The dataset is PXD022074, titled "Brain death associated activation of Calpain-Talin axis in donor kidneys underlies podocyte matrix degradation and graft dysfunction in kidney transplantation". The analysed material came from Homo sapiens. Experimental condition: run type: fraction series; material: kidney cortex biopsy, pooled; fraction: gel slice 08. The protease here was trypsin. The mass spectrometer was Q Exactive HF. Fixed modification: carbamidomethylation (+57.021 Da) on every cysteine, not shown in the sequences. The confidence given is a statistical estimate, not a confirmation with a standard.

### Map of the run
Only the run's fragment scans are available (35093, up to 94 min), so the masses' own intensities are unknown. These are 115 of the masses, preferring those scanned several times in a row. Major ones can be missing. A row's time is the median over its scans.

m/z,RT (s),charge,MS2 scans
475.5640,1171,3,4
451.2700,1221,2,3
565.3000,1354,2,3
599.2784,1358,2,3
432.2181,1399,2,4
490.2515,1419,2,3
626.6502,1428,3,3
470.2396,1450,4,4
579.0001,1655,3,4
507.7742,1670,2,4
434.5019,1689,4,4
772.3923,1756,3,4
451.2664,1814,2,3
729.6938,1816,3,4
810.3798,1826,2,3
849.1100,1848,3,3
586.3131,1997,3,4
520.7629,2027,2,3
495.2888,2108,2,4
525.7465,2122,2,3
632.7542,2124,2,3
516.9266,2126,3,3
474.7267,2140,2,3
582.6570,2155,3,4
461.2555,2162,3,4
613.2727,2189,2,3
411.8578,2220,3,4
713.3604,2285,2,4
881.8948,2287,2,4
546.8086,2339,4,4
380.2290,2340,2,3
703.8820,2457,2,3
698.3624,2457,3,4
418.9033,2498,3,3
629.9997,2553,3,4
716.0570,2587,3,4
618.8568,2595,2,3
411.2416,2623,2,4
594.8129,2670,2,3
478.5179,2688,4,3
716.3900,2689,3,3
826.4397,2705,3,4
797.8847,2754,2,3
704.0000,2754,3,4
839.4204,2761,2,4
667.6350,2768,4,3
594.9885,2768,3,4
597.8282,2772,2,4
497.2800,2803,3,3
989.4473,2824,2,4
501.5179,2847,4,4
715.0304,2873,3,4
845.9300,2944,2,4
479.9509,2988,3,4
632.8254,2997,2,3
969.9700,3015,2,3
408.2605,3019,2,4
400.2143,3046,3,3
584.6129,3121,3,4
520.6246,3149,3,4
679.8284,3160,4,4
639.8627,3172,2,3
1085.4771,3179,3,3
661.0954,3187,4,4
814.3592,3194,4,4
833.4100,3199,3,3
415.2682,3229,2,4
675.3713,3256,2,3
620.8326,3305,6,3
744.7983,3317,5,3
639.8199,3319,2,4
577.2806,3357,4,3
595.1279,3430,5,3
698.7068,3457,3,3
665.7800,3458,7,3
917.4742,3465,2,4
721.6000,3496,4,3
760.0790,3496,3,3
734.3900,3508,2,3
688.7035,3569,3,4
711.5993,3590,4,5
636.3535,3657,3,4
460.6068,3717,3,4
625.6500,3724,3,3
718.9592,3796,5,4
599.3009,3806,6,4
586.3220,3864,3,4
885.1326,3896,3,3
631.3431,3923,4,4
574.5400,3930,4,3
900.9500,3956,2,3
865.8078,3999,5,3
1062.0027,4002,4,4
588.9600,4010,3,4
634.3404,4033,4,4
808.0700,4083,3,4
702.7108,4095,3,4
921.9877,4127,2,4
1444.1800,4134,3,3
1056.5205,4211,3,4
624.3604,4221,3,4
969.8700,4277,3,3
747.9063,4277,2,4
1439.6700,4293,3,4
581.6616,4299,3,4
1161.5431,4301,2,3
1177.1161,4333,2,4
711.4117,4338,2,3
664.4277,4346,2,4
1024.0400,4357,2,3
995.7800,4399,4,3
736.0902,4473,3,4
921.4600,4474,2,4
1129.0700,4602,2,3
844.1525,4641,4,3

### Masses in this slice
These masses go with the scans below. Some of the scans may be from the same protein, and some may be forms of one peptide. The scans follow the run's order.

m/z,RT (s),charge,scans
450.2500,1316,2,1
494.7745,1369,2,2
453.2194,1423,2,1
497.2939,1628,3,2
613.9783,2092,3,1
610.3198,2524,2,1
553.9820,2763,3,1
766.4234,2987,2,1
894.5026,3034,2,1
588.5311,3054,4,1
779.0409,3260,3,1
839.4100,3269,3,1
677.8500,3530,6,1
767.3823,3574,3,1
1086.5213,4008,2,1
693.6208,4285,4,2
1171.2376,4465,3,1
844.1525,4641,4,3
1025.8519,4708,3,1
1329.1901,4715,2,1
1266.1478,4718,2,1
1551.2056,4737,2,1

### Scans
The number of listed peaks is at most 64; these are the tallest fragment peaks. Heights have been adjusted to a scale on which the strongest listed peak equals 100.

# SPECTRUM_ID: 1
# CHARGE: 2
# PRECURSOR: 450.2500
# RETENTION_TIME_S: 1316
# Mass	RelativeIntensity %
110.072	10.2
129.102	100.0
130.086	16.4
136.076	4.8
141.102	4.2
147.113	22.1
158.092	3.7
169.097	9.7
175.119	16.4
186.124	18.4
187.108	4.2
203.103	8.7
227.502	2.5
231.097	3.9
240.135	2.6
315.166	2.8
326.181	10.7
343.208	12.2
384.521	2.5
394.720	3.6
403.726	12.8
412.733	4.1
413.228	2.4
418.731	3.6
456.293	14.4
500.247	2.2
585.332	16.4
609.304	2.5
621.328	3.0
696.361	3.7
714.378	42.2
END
Assignment: GKEELPAR
P(correct): 0.99
From: Sodium/myo-inositol cotransporter 2 (SLC5A11, Q8WWX8)
Marked peaks:
y1-NH3+ 158.092
b2-NH3+ 169.097
y1+ 175.119
b2+ 186.124
b3+ 315.166
y3-NH3+ 326.181
y3+ 343.208
y7-H2O++ 412.733
y7-NH3++ 413.228
y4+ 456.293
y5+ 585.332
y6+ 714.378

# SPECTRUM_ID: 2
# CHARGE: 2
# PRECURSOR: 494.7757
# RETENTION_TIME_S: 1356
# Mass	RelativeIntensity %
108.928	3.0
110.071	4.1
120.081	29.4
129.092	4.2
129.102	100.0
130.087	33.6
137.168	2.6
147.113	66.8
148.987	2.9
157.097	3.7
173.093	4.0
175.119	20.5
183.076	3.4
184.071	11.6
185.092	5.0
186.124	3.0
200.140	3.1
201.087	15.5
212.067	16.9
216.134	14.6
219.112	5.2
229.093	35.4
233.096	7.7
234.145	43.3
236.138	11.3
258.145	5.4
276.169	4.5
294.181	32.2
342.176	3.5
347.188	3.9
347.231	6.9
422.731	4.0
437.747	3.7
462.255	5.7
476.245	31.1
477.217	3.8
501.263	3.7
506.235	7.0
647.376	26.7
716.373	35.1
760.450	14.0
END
Assignment: NNIGKDLSK
P(correct): 0.99
From: Isoform 1c of Oxysterol-binding protein-related protein 3 (OSBPL3, Q9H4L5-3) (or a close relative)
Marked peaks:
y1-H2O+ 129.102
y1-NH3+ 130.087
y1+ 147.113
int GK 186.124
b2-NH3+ 212.067
y2-H2O+ 216.134
b2+ 229.093
y2+ 234.145
b3+ 342.176
y3+ 347.231
y8++ 437.747
y4+ 462.255
y6+ 647.376
y7+ 760.450

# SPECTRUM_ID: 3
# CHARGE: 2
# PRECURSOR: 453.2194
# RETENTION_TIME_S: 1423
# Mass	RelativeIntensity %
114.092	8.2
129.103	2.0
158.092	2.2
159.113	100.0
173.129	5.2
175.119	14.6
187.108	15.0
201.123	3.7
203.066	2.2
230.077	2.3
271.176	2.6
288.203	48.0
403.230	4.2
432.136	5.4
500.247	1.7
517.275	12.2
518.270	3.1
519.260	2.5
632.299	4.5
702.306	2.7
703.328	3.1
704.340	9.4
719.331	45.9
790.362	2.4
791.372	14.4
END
Assignment: SVSDNDIR
P(correct): 0.99
From: Transitional endoplasmic reticulum ATPase (VCP, P55072)
Marked peaks:
y1-NH3+ 158.092
a2+ 159.113
y1+ 175.119
b2+ 187.108
int SD 203.066
int DN 230.077
y2-NH3+ 271.176
y2+ 288.203
y3+ 403.230
int SDND 432.136
y4-NH3+ 500.247
y4+ 517.275
y5+ 632.299
y6-NH3+ 702.306
y6+ 719.331

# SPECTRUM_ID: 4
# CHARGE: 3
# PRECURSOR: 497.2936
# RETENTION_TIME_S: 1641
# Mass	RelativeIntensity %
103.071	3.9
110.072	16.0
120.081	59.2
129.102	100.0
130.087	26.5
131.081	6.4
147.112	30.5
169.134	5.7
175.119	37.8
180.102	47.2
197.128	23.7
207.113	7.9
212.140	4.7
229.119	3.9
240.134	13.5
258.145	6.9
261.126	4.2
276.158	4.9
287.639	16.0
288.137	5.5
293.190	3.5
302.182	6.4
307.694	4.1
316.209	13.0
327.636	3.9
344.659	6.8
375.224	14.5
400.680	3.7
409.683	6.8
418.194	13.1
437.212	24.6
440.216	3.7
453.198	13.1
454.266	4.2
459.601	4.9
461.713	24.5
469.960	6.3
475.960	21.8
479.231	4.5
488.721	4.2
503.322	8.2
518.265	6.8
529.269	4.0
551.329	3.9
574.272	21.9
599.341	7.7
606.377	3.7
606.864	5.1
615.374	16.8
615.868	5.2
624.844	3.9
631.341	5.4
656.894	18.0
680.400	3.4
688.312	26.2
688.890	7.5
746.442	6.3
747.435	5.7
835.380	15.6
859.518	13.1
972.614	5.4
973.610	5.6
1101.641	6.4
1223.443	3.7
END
Assignment: LFTQKLQELKNK
P(correct): 0.70
Competing matches: something else [0.30]
From: Guanylate-binding protein 2 (GBP2, P32456), if the peptide is right
Marked peaks:
imm F 120.081
y1-H2O+ 129.102
y1-NH3+ 130.087
y2++ 131.081
y1+ 147.112
b9++ 551.329
b10-H2O++ 606.377
b10-NH3++ 606.864
b10++ 615.374
y11-NH3++ 680.400
y11++ 688.890
b7+ 859.518
b9+ 1101.641

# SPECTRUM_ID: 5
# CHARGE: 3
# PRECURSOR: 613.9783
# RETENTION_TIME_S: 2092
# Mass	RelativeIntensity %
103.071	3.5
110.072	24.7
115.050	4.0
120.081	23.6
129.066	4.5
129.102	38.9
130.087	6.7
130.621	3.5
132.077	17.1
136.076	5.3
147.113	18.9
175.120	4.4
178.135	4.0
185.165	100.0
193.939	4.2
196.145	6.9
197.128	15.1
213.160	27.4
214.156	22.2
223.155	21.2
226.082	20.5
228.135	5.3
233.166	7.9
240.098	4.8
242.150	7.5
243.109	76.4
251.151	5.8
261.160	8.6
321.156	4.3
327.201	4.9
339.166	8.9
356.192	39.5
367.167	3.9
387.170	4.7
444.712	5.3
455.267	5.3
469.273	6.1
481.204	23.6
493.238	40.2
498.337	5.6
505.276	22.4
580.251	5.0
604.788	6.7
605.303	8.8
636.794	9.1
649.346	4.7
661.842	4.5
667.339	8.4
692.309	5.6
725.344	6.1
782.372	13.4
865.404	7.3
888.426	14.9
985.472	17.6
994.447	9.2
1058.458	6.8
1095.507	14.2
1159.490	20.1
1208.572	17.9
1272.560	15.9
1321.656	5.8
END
Assignment: VINQILTEM[+15.9949]DGM[+15.9949]STKK
P(correct): 0.99
From: Transitional endoplasmic reticulum ATPase (VCP, P55072)
Marked peaks:
y1-H2O+ 129.102
y1-NH3+ 130.087
y1+ 147.113
a2+ 185.165
b2+ 213.160
b3+ 327.201
int INQ 356.192
b4+ 455.267
y10++ 580.251
y11++ 636.794
y6-H2O+ 649.346
y6+ 667.339
y7+ 782.372
y8-CH4SO+ 865.404
y9-CH4SO+ 994.447
y9+ 1058.458
y10+ 1159.490
y11+ 1272.560

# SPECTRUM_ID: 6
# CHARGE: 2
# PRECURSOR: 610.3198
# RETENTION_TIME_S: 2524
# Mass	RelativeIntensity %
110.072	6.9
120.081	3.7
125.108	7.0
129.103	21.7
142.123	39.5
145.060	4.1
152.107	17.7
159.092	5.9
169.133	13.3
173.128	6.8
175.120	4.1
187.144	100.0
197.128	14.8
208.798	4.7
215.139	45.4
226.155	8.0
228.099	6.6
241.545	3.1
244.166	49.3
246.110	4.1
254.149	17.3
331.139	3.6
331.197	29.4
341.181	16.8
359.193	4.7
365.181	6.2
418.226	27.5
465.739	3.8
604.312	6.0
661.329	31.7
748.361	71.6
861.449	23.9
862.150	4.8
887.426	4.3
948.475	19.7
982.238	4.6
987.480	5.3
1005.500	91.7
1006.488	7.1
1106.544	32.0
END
Assignment: LTGSLSGWSSPK
P(correct): 0.99
From: Aconitate hydratase, mitochondrial (ACO2, Q99798)
Marked peaks:
y1-H2O+ 129.103
int GS 145.060
imm W 159.092
a2+ 187.144
b2-H2O+ 197.128
b2+ 215.139
y2-H2O+ 226.155
int TGS-H2O 228.099
y2+ 244.166
int TGS 246.110
b3-H2O+ 254.149
int SGW 331.139
y3+ 331.197
b4-H2O+ 341.181
b4+ 359.193
y4+ 418.226
y9-H2O++ 465.739
y5+ 604.312
y6+ 661.329
y7+ 748.361
y8+ 861.449
y9+ 948.475
y10-H2O+ 987.480
y10+ 1005.500
y11+ 1106.544

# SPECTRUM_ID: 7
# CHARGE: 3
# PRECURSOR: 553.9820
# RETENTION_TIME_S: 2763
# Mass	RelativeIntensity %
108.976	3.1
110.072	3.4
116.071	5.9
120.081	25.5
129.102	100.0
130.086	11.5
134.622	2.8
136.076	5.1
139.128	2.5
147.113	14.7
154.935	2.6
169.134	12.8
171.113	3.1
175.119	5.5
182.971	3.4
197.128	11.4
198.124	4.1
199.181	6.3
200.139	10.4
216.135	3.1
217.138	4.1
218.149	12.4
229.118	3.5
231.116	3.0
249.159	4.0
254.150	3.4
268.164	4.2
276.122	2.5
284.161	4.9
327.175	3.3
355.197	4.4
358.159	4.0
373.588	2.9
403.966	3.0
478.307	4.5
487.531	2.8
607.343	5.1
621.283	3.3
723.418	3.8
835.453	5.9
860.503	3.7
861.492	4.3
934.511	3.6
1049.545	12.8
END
Assignment: KSPVAKDVDLEFLAK
P(correct): 0.99
From: Transitional endoplasmic reticulum ATPase (VCP, P55072)
Marked peaks:
imm F 120.081
y1-H2O+ 129.102
y1-NH3+ 130.086
y1+ 147.113
b2-H2O+ 198.124
y2-H2O+ 200.139
b2+ 216.135
y2+ 218.149
int PVA 268.164
int SPV 284.161
b7-NH3++ 355.197
int DLE 358.159
y4+ 478.307
y5+ 607.343
y7+ 835.453
y8+ 934.511
y9+ 1049.545

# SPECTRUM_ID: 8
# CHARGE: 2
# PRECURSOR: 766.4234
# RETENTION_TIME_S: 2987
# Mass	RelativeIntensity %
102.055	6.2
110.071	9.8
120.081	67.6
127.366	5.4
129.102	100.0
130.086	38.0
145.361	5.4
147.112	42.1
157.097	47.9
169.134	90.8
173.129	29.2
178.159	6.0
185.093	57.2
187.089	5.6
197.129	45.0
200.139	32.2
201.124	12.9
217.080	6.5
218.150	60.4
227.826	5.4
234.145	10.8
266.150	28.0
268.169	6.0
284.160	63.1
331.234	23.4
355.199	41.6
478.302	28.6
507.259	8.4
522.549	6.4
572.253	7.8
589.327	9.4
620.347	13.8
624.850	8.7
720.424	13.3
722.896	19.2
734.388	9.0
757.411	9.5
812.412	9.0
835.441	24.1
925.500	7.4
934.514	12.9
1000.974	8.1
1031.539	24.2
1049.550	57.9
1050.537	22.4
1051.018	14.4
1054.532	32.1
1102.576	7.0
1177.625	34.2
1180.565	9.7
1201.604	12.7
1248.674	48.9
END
Against scan 7, this peptide measures about 128.09 Da lighter. The peaks in common include scan 7's y1+, y2+, y4+, y7+, y8+ and y9+.
Assignment: SPVAKDVDLEFLAK
P(correct): 0.99
From: Transitional endoplasmic reticulum ATPase (VCP, P55072)
Marked peaks:
imm E 102.055
imm F 120.081
y1-H2O+ 129.102
y1-NH3+ 130.086
y1+ 147.112
a2+ 157.097
int PV-CO 169.134
b2+ 185.093
int PV 197.129
y2-H2O+ 200.139
y2-NH3+ 201.124
y2+ 218.150
b3-H2O+ 266.150
b3+ 284.160
y3+ 331.234
b4+ 355.199
y4+ 478.302
y10++ 589.327
y11++ 624.850
y6+ 720.424
y13++ 722.896
precursor-H2O++ 757.411
b8+ 812.412
y7+ 835.441
b9+ 925.500
y8+ 934.514
y9-H2O+ 1031.539
y9+ 1049.550
b10+ 1054.532
y10+ 1177.625
b11+ 1201.604
y11+ 1248.674

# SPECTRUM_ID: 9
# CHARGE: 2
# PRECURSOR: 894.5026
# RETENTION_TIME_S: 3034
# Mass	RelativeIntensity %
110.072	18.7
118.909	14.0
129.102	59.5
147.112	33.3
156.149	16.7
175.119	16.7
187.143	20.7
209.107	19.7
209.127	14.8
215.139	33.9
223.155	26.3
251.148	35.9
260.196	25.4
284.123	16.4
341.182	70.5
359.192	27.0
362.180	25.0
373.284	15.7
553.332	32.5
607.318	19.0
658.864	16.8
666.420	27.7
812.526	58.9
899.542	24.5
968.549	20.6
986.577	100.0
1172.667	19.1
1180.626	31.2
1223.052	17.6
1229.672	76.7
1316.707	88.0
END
Against scan 6, the neutral mass is about 568.37 Da heavier. Shared peaks include that scan's b2+ and b4+. Moved by the same mass: scan 6's y2+ to 812.526 (y7+ here), y3+ to 899.542 (y8+ here), y4+ to 986.577 (y9+ here), y5+ to 1172.667 (y10+ here), y6+ to 1229.672 (y11+ here).
Assignment: LTGSLSGWSSPKDVILK
P(correct): 0.99
From: Aconitate hydratase, mitochondrial (ACO2, Q99798)
Marked peaks:
y1-H2O+ 129.102
y1+ 147.112
a2+ 187.143
b2+ 215.139
y2+ 260.196
b4-H2O+ 341.182
b4+ 359.192
y3+ 373.284
int PKDVI 553.332
y12++ 658.864
int PKDVIL 666.420
y7+ 812.526
y8+ 899.542
y9+ 986.577
y10+ 1172.667
y11+ 1229.672
y12+ 1316.707

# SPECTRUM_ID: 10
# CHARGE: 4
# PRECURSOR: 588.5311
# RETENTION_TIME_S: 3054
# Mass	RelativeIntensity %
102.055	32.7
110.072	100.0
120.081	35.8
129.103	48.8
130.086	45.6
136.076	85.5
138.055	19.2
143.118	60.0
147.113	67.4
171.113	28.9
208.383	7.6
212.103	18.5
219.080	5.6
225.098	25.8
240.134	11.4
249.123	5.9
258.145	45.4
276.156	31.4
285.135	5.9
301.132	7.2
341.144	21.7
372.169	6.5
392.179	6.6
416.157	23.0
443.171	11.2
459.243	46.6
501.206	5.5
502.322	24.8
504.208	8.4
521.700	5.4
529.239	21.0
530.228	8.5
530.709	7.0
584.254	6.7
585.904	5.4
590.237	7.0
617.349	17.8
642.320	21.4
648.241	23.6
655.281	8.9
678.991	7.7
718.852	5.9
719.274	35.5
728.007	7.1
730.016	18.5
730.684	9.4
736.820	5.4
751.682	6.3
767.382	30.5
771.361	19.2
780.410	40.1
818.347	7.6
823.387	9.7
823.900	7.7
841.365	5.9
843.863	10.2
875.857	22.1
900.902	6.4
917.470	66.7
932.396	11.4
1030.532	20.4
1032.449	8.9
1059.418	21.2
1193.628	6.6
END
Assignment: VAM[+15.9949]SHFEPNEYIHYDLLEK
P(correct): 0.99
From: Aconitate hydratase, mitochondrial (ACO2, Q99798)
Marked peaks:
imm E 102.055
imm H 110.072
imm F 120.081
y1-H2O+ 129.103
y1-NH3+ 130.086
imm Y 136.076
a2+ 143.118
y1+ 147.113
b2+ 171.113
int PN 212.103
int AM[+15.9949] 219.080
int SH 225.098
y2-H2O+ 258.145
y2+ 276.156
int HF 285.135
int HY 301.132
int EPN 341.144
int SHF 372.169
int YDL 392.179
int HYD 416.157
int AM[+15.9949]SH 443.171
y7++ 459.243
int SHFE 501.206
y4+ 502.322
int PNEY 504.208
int IHYD 529.239
y5+ 617.349
y11++ 718.852
y12++ 767.382
y6+ 780.410
b7+ 818.347
y13-NH3++ 823.387
y7+ 917.470
y9+ 1193.628

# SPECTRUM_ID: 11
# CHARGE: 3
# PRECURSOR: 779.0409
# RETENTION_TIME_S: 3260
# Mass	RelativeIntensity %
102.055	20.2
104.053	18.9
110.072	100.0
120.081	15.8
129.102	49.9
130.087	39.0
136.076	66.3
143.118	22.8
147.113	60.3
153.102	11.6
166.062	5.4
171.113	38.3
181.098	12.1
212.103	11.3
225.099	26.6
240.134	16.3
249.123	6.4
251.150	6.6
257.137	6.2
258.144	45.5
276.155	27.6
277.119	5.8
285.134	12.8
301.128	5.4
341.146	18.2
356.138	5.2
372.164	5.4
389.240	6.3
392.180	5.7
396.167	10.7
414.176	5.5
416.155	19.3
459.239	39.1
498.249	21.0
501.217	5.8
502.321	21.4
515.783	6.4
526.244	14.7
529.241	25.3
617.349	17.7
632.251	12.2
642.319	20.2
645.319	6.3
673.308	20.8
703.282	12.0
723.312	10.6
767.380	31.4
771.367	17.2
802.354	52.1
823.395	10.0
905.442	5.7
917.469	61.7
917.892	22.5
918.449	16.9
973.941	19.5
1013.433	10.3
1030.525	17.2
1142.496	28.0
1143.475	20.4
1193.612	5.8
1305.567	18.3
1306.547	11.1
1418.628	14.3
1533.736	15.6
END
Relative to scan 10, this peptide measures about 15.99 Da lighter. The peaks in common include that scan's y1+, y2+, y4+, y5+, y7+, y7++, y9+ and y12++. Shifted by that mass: that scan's b7+ to 802.354.
Assignment: VAMSHFEPNEYIHYDLLEK
P(correct): 0.99
From: Aconitate hydratase, mitochondrial (ACO2, Q99798)
Marked peaks:
imm E 102.055
imm M 104.053
imm H 110.072
imm F 120.081
y1-H2O+ 129.102
y1-NH3+ 130.087
imm Y 136.076
a2+ 143.118
y1+ 147.113
b2-H2O+ 153.102
b2+ 171.113
int PN 212.103
int SH 225.099
int FE-CO 249.123
int IH 251.150
int HF-CO 257.137
y2-H2O+ 258.144
y2+ 276.155
int FE 277.119
int HF 285.134
int HY 301.128
int EPN 341.146
int MSH 356.138
int SHF 372.164
y3+ 389.240
int YDL 392.180
int HFE-H2O 396.167
int HFE 414.176
int HYD 416.155
y7++ 459.239
a5+ 498.249
y4+ 502.321
y8++ 515.783
b5+ 526.244
int IHYD 529.241
y5+ 617.349
a6+ 645.319
b6+ 673.308
y12++ 767.380
b7+ 802.354
y13-NH3++ 823.395
y14++ 905.442
y7+ 917.469
b16++ 973.941
b9+ 1013.433
b10+ 1142.496
y9+ 1193.612
b11+ 1305.567
b12+ 1418.628
y12+ 1533.736

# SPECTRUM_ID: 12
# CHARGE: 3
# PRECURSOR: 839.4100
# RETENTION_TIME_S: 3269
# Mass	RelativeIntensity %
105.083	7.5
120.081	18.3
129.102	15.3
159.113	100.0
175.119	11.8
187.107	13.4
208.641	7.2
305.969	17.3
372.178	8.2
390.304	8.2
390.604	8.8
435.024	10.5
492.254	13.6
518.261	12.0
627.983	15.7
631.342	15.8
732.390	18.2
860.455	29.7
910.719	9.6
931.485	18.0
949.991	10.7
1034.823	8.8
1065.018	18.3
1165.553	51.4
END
Assignment: SVSDNDIRKYEMFAQTLQQSR
P(correct): 0.90
From: Transitional endoplasmic reticulum ATPase (VCP, P55072)
Marked peaks:
imm F 120.081
a2+ 159.113
y1+ 175.119
b2+ 187.107
y4+ 518.261
y5+ 631.342
y6+ 732.390
y7+ 860.455
y8+ 931.485
y15++ 949.991
y19++ 1165.553

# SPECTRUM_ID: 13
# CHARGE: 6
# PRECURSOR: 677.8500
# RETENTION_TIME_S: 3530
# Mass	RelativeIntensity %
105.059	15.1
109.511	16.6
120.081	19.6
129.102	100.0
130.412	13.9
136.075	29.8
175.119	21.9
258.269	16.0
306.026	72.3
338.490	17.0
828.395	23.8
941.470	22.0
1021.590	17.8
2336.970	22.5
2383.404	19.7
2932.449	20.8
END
Assignment: unassigned

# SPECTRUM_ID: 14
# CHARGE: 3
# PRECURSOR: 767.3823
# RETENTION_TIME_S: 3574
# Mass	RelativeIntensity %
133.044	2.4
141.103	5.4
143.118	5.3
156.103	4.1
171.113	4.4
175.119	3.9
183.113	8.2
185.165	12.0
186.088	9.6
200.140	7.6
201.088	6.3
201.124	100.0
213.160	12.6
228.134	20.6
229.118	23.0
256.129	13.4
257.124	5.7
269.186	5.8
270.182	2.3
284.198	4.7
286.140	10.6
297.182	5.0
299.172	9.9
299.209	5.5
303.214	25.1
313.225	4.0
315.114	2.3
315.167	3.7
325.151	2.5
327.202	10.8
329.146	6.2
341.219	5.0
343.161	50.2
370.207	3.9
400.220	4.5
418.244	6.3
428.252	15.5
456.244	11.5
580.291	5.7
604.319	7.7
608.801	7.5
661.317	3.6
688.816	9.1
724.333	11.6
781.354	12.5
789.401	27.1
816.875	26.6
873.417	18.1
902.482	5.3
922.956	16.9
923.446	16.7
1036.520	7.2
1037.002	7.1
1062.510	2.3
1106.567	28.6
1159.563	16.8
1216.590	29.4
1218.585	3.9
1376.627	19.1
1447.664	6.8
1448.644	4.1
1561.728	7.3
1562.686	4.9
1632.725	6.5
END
Assignment: DLGGIVLANACGPCIGQWDRK
P(correct): 0.99
From: Aconitate hydratase, mitochondrial (ACO2, Q99798)
Marked peaks:
imm C(cam) 133.044
int LG-CO 143.118
int LG 171.113
int IV-CO 185.165
int AN 186.088
a2+ 201.124
int IV 213.160
int LGG 228.134
b2+ 229.118
int ANA 257.124
int GIV 270.182
int VLA 284.198
b3+ 286.140
int LAN 299.172
y2+ 303.214
int CGP 315.114
a4+ 315.167
b4-H2O+ 325.151
int GGIV 327.202
int LGGI 341.219
b4+ 343.161
int LANA 370.207
y3+ 418.244
a5+ 428.252
b5+ 456.244
y9++ 580.291
y4+ 604.319
y10++ 608.801
y11++ 688.816
y12++ 724.333
y13++ 781.354
y6+ 789.401
y14++ 816.875
y15++ 873.417
y7+ 902.482
y16++ 922.956
y19++ 1036.520
y8+ 1062.510
y9+ 1159.563
y10+ 1216.590
y11+ 1376.627
y12+ 1447.664
y13+ 1561.728
y14+ 1632.725

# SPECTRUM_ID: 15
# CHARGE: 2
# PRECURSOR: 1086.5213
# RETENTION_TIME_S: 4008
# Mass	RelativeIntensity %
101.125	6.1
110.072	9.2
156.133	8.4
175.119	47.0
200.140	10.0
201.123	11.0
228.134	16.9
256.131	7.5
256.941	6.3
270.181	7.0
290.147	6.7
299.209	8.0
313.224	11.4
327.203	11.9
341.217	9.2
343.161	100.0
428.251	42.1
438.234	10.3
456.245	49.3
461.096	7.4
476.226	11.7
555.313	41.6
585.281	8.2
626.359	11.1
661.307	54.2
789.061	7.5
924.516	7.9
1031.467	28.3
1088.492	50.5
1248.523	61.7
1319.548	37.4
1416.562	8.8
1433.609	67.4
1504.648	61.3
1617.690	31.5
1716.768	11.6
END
Against scan 14, this peptide measures about 128.10 Da lighter. Shared peaks include scan 14's b4+ and b5+. Moved by the same mass: scan 14's y2+ to 175.119 (y1+ here), y3+ to 290.147 (y2+ here), y4+ to 476.226 (y3+ here), y6+ to 661.307 (y5+ here), y9+ to 1031.467 (y8+ here).
Assignment: DLGGIVLANACGPCIGQWDR
P(correct): 0.99
From: Aconitate hydratase, mitochondrial (ACO2, Q99798)
Marked peaks:
y1+ 175.119
a2+ 201.123
int LGG 228.134
int GIV 270.181
y2+ 290.147
int GGIV 327.203
int LGGI 341.217
b4+ 343.161
a5+ 428.251
b5-H2O+ 438.234
b5+ 456.245
y3+ 476.226
b6+ 555.313
y5+ 661.307
b10+ 924.516
y8+ 1031.467
y9+ 1088.492
y10+ 1248.523
y11+ 1319.548
y12-NH3+ 1416.562
y12+ 1433.609
y13+ 1504.648

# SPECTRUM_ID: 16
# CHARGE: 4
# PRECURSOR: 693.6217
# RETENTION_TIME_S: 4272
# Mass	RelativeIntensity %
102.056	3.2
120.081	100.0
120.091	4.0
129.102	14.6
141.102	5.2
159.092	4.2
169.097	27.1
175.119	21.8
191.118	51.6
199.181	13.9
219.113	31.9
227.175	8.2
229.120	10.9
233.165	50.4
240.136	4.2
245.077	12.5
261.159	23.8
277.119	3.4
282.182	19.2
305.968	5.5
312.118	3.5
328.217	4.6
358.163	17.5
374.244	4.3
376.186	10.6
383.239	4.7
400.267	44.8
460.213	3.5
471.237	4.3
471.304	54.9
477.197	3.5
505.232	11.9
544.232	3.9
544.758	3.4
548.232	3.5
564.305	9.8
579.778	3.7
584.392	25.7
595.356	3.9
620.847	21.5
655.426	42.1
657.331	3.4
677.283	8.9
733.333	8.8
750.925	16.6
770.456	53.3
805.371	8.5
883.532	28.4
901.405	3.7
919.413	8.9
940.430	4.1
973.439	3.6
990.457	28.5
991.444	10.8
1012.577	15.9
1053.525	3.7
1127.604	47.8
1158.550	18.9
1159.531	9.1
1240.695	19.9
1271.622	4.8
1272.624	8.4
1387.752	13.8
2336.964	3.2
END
Assignment: AFEEAEKNAPAIIFIDELDAIAPKR
P(correct): 0.99
From: Transitional endoplasmic reticulum ATPase (VCP, P55072)
Marked peaks:
imm E 102.056
imm F 120.081
int AP-CO 141.102
int AP 169.097
y1+ 175.119
a2+ 191.118
int II-CO 199.181
b2+ 219.113
int II 227.175
int ID 229.120
int IF-CO 233.165
int APA 240.136
int DE 245.077
int IF 261.159
int FE 277.119
int PAI 282.182
y6++ 328.217
int IDE 358.163
int IIF 374.244
int FID 376.186
y3-NH3+ 383.239
y3+ 400.267
b8++ 460.213
y4+ 471.304
b4+ 477.197
int FIDE 505.232
b5+ 548.232
y10++ 564.305
b11++ 579.778
y5+ 584.392
y11++ 620.847
y6+ 655.426
b6+ 677.283
y13++ 750.925
y7+ 770.456
b7+ 805.371
y8+ 883.532
b8-H2O+ 901.405
b8+ 919.413
b9-NH3+ 973.439
b9+ 990.457
y9+ 1012.577
y10+ 1127.604
b11+ 1158.550
y11+ 1240.695
b12+ 1271.622
y12+ 1387.752

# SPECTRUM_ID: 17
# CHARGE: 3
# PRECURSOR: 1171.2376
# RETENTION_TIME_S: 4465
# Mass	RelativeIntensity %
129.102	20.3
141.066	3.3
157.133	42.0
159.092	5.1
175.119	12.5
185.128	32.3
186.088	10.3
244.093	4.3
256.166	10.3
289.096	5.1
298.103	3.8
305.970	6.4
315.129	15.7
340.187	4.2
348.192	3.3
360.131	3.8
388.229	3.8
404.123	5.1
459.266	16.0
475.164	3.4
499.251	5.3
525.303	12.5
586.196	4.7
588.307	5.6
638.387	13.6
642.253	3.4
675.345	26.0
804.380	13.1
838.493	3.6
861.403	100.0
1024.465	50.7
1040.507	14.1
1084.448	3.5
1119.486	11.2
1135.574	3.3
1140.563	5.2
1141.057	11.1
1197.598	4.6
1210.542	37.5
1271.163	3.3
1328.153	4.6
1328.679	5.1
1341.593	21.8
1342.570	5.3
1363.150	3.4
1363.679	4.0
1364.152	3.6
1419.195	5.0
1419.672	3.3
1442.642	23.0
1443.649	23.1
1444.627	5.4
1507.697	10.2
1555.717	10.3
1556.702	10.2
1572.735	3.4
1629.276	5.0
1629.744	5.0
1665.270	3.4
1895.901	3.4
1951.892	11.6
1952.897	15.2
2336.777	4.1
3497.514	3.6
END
Assignment: AIANECQANFISIKGPELLTM[+15.9949]WFGESEANVR
P(correct): 0.65
Competing matches: AIANECQANFISIKGPELLTMW[+15.9949]FGESEANVR [0.35]
From: Transitional endoplasmic reticulum ATPase (VCP, P55072)
Marked peaks under the best match:
a2+ 157.133
imm W 159.092
y1+ 175.119
b2+ 185.128
int AN 186.088
int NE 244.093
b3+ 256.166
int CQ 289.096
int ANE 315.129
int PEL 340.187
int FIS 348.192
int CQA 360.131
y3+ 388.229
int NEC 404.123
y4+ 459.266
b5+ 499.251
y5+ 588.307
b6-NH3+ 642.253
y6+ 675.345
y7+ 804.380
y8+ 861.403
y18++ 1040.507
b10+ 1119.486
y20++ 1140.563
y20++ isotope 1141.057
y11+ 1341.593
b25++ 1419.195
y12+ 1442.642
y12+ isotope 1443.649
y13+ 1555.717
y17+ 1951.892
y17+ isotope 1952.897

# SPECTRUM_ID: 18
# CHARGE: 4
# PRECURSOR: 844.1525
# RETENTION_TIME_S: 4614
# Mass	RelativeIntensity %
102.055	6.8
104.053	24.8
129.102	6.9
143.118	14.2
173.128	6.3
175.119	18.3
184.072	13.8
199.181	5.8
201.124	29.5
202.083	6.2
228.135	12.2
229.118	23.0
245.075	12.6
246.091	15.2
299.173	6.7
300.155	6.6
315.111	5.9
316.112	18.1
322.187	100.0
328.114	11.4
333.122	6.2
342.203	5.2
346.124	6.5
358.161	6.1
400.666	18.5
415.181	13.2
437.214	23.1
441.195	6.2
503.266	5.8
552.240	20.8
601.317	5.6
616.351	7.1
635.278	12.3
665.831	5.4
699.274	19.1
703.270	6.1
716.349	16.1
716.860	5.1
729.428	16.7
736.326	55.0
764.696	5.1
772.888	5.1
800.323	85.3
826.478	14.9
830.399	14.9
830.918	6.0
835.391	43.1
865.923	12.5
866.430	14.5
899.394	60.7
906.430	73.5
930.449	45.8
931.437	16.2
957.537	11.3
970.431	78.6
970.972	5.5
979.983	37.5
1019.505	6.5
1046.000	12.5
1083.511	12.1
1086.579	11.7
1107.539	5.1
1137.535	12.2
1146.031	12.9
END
Assignment: KKMDLIDLEDETIDAEVMNSLAVTM[+15.9949]DDFR
P(correct): 0.99
From: Transitional endoplasmic reticulum ATPase (VCP, P55072)
Marked peaks:
imm E 102.055
imm M 104.053
b2++ 129.102
int SL-CO 173.128
y1+ 175.119
int NS-H2O 184.072
int SL 201.124
int NS 202.083
int DL 229.118
int ED 245.075
int MN 246.091
int IDA 300.155
int MNS-H2O 315.111
int DAE 316.112
y2+ 322.187
int DET-H2O 328.114
int MNS 333.122
int DLI 342.203
int DET 346.124
int DLE 358.161
y6++ 400.666
int DAEV 415.181
y3+ 437.214
y7-H2O++ 441.195
b4+ 503.266
y4+ 552.240
b10++ 601.317
b5+ 616.351
y5-CH4SO+ 635.278
b11++ 665.831
y5+ 699.274
b12++ 716.349
b6+ 729.428
y6-CH4SO+ 736.326
b13++ 772.888
y6+ 800.323
b14++ 830.399
y7-CH4SO+ 835.391
b15++ 865.923
b15++ isotope 866.430
y7+ 899.394
y8-CH4SO+ 906.430
b16++ 930.449
b8+ 957.537
y8+ 970.431
b17-H2O++ 970.972
b17++ 979.983
y9+ 1083.511
b9+ 1086.579
b20-NH3++ 1137.535
b20++ 1146.031

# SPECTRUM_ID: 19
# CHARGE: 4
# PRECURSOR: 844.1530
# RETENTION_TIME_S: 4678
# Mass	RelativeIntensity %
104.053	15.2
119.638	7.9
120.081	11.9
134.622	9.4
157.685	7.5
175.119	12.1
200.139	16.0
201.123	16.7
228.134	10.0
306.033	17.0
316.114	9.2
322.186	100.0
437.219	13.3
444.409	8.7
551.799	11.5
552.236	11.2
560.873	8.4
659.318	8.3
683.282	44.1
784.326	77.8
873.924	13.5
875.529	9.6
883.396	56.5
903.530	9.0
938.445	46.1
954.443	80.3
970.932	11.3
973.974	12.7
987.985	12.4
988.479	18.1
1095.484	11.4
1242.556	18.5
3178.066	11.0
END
The same precursor as scan 18. A modification may sit on another residue here, which would move the fragments between the two sites. Recurring here: that scan's y1+, y2+, y3+ and y4+.
Assignment: KKM[+15.9949]DLIDLEDETIDAEVMNSLAVTMDDFR
P(correct): 0.90
From: Transitional endoplasmic reticulum ATPase (VCP, P55072)
Marked peaks:
imm M 104.053
imm F 120.081
y1+ 175.119
int SL 201.123
int DAE 316.114
y2+ 322.186
y3+ 437.219
b9++ 551.799
y4+ 552.236
y5+ 683.282
y6+ 784.326
b15++ 873.924
y7+ 883.396
b16++ 938.445
y8+ 954.443
b17++ 987.985
b17++ isotope 988.479

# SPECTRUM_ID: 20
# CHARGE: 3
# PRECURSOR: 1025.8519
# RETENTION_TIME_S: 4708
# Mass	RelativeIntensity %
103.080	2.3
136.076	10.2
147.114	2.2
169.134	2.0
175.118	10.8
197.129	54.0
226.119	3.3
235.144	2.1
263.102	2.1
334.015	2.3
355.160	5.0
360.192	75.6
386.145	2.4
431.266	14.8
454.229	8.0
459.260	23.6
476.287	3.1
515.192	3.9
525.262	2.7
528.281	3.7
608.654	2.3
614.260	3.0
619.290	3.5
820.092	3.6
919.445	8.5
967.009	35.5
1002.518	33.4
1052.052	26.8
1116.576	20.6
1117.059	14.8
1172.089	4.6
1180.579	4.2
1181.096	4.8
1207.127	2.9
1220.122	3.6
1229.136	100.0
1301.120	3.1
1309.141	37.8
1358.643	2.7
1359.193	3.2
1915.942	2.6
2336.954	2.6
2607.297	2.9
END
Assignment: [+26.0157]-LGYVCPQEVAPMLQQFIRPWCTSLR
P(correct): 0.40
Competing matches: something else [0.60]
From: Transportin-1 (TNPO1, Q92973) (or a close relative), if the peptide is right
Marked peaks:
imm Y 136.076
a2+ 169.134
y1+ 175.118
b2+ 197.129
int PQ 226.119
int PQE 355.160
b3+ 360.192
a4+ 431.266
int PQEV 454.229
b4+ 459.260
y4+ 476.287
int CPQE 515.192
b5+ 619.290
y7+ 919.445
y15++ 967.009
y16++ 1002.518
y17++ 1052.052
y18++ 1116.576
y19-NH3++ 1172.089
y20-H2O++ 1220.122
y20++ 1229.136
y21++ 1309.141

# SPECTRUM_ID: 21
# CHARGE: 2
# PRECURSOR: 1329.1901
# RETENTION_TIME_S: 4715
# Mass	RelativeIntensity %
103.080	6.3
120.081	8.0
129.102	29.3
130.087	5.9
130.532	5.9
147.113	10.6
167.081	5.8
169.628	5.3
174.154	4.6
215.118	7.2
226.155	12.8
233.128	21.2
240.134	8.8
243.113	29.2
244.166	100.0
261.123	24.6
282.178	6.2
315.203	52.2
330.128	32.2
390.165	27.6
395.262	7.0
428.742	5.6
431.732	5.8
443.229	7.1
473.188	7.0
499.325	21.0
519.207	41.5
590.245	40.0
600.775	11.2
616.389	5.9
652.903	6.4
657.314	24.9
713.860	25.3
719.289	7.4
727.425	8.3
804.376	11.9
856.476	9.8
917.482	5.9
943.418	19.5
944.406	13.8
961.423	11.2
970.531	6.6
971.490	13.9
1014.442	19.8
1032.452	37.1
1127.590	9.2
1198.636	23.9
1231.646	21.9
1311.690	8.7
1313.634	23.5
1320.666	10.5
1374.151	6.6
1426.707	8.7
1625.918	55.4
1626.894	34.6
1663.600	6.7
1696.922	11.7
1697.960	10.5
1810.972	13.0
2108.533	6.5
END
Assignment: [+42.0106]-AFEEAEKNAPAIIFIDELDAIAPK
P(correct): 0.90
From: Transitional endoplasmic reticulum ATPase (VCP, P55072)
Marked peaks:
imm F 120.081
y1-H2O+ 129.102
y1-NH3+ 130.087
y1+ 147.113
y2-H2O+ 226.155
a2+ 233.128
int APA 240.134
b2-H2O+ 243.113
y2+ 244.166
b2+ 261.123
int PAI 282.178
y3+ 315.203
int EEA 330.128
b3+ 390.165
int PAII 395.262
int DELD 473.188
y5+ 499.325
b4+ 519.207
b5+ 590.245
b12++ 657.314
b13++ 713.860
b6+ 719.289
y7+ 727.425
y8+ 856.476
b8-H2O+ 943.418
b8-NH3+ 944.406
b8+ 961.423
y9+ 971.490
b9-H2O+ 1014.442
b9+ 1032.452
y11+ 1231.646
b12+ 1313.634
precursor-NH3++ 1320.666
b13+ 1426.707
y15+ 1625.918
y16+ 1696.922
y17+ 1810.972

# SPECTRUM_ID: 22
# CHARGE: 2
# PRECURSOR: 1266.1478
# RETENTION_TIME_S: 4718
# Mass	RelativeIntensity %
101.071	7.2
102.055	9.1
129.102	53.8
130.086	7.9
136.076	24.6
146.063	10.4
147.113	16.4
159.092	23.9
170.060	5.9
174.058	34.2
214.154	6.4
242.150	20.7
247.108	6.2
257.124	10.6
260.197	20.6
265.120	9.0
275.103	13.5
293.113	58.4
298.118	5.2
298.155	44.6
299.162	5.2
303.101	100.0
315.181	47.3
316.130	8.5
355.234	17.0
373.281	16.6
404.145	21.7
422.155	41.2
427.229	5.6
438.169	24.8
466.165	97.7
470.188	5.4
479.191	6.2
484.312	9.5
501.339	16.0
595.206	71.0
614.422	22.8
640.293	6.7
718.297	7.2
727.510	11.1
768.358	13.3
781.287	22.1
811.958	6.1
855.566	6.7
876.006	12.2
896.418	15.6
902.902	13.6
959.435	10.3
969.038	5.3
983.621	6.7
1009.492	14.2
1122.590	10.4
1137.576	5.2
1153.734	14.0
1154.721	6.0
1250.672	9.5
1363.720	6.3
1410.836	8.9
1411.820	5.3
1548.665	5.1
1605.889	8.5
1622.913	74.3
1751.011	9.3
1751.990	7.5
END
Assignment: [+26.0157]-M[+15.9949]EYEWKPDEQGLQQILQLLK
P(correct): 0.90
From: Transportin-1 (TNPO1, Q92973)
Marked peaks:
imm Q 101.071
imm E 102.055
y1-H2O+ 129.102
y1-NH3+ 130.086
imm Y 136.076
a1+ 146.063
y1+ 147.113
imm W 159.092
b1+ 174.058
int LQ-CO 214.154
int LQ 242.150
int QQ 257.124
y2+ 260.197
int EY-CO 265.120
a2+ 275.103
int EY 293.113
int EW-H2O 298.118
b2+ 303.101
int WK 315.181
int EW 316.130
int QIL 355.234
y3+ 373.281
int EYE-H2O 404.145
int EYE 422.155
int QGLQ 427.229
a3+ 438.169
b3+ 466.165
int PDEQ 470.188
int YEW 479.191
y4-NH3+ 484.312
y4+ 501.339
b4+ 595.206
y5+ 614.422
int PDEQGL 640.293
b11++ 718.297
y6+ 727.510
b5+ 781.287
y14++ 811.958
y7+ 855.566
y15++ 876.006
b14++ 902.902
b15++ 959.435
y16++ 969.038
y8+ 983.621
y10+ 1153.734
y12+ 1410.836
b12+ 1548.665
y14-NH3+ 1605.889
y14+ 1622.913
y15+ 1751.011

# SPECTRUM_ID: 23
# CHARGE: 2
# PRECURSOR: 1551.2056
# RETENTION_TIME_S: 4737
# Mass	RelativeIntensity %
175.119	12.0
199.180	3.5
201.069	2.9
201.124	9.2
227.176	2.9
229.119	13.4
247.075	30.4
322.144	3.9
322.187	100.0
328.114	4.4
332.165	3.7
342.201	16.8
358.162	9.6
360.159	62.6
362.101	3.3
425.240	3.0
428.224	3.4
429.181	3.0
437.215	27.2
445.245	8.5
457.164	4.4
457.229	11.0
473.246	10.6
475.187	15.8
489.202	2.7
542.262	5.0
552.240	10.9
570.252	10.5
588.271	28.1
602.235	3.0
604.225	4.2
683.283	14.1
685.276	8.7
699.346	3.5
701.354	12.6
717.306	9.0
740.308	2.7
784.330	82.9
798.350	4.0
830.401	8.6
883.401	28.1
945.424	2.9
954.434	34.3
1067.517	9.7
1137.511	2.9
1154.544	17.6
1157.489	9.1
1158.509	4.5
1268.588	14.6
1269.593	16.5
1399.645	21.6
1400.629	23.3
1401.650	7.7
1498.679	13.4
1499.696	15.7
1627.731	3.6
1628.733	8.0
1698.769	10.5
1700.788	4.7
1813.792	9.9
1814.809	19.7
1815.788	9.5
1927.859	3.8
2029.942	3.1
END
Relative to scan 18, the neutral mass is about 272.18 Da lighter. Shared peaks include that scan's y1+, y2+, y3+ and y4+.
Assignment: MDLIDLEDETIDAEVMNSLAVTMDDFR
P(correct): 0.99
From: Transitional endoplasmic reticulum ATPase (VCP, P55072)
Marked peaks:
y1+ 175.119
int LI-CO 199.180
int SL 201.124
int LI 227.176
int DL 229.119
b2+ 247.075
y2+ 322.187
a3+ 332.165
int DLI 342.201
int DLE 358.162
b3+ 360.159
int MDD 362.101
y3+ 437.215
a4+ 445.245
int DLID 457.229
b4+ 473.246
y4+ 552.240
b5-H2O+ 570.252
b5+ 588.271
y5+ 683.283
b6+ 701.354
y6+ 784.330
b7+ 830.401
y7+ 883.401
b8+ 945.424
y8+ 954.434
y9+ 1067.517
y10-NH3+ 1137.511
y10+ 1154.544
b10-H2O+ 1157.489
y11+ 1268.588
y11+ isotope 1269.593
y12+ 1399.645
y14+ 1627.731
y15+ 1698.769
y16+ 1813.792
y16+ isotope 1814.809
b16-H2O+ 1815.788

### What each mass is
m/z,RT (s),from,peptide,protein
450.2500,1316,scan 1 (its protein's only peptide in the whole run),GKEELPAR,SLC5A11 (rests on one peptide)
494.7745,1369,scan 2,NNIGKDLSK,OSBPL3 (or a close relative)
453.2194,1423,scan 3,SVSDNDIR,VCP
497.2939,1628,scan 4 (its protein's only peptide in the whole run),LFTQKLQELKNK (uncertain),"GBP2, if the peptide is right (rests on one peptide)"
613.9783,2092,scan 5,VINQILTEM[+15.9949]DGM[+15.9949]STKK,VCP
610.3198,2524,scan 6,LTGSLSGWSSPK,ACO2
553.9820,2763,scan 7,KSPVAKDVDLEFLAK,VCP
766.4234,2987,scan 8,SPVAKDVDLEFLAK,VCP
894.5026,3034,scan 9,LTGSLSGWSSPKDVILK,ACO2
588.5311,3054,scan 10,VAM[+15.9949]SHFEPNEYIHYDLLEK,ACO2
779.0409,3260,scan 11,VAMSHFEPNEYIHYDLLEK,ACO2
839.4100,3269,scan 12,SVSDNDIRKYEMFAQTLQQSR,VCP
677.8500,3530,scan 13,no label,-
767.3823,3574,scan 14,DLGGIVLANACGPCIGQWDRK,ACO2
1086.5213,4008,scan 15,DLGGIVLANACGPCIGQWDR,ACO2
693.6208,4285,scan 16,AFEEAEKNAPAIIFIDELDAIAPKR,VCP
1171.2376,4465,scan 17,AIANECQANFISIKGPELLTM[+15.9949]WFGESEANVR (site uncertain),VCP
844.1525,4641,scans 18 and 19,KKMDLIDLEDETIDAEVMNSLAVTM[+15.9949]DDFR,VCP
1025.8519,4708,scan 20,[+26.0157]-LGYVCPQEVAPMLQQFIRPWCTSLR (only a guess),"TNPO1 (or a close relative), if the peptide is right"
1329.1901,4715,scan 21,[+42.0106]-AFEEAEKNAPAIIFIDELDAIAPK,VCP
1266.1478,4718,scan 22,[+26.0157]-M[+15.9949]EYEWKPDEQGLQQILQLLK,TNPO1
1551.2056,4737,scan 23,MDLIDLEDETIDAEVMNSLAVTMDDFR,VCP

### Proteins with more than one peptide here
- Scans 3, 5, 7, 8, 12, 16, 17, 18, 19, 21 and 23: 10 peptides of Transitional endoplasmic reticulum ATPase (VCP, P55072). These scans cover residues 289-313, 425-453, 530-560, 600-615, 663-677 and 746-766 of its 806 residues.
- Scans 6, 9, 10, 11, 14 and 15: 5 peptides of Aconitate hydratase, mitochondrial (ACO2, Q99798). These scans cover residues 32-50, 234-250 and 438-458 of its 780 residues.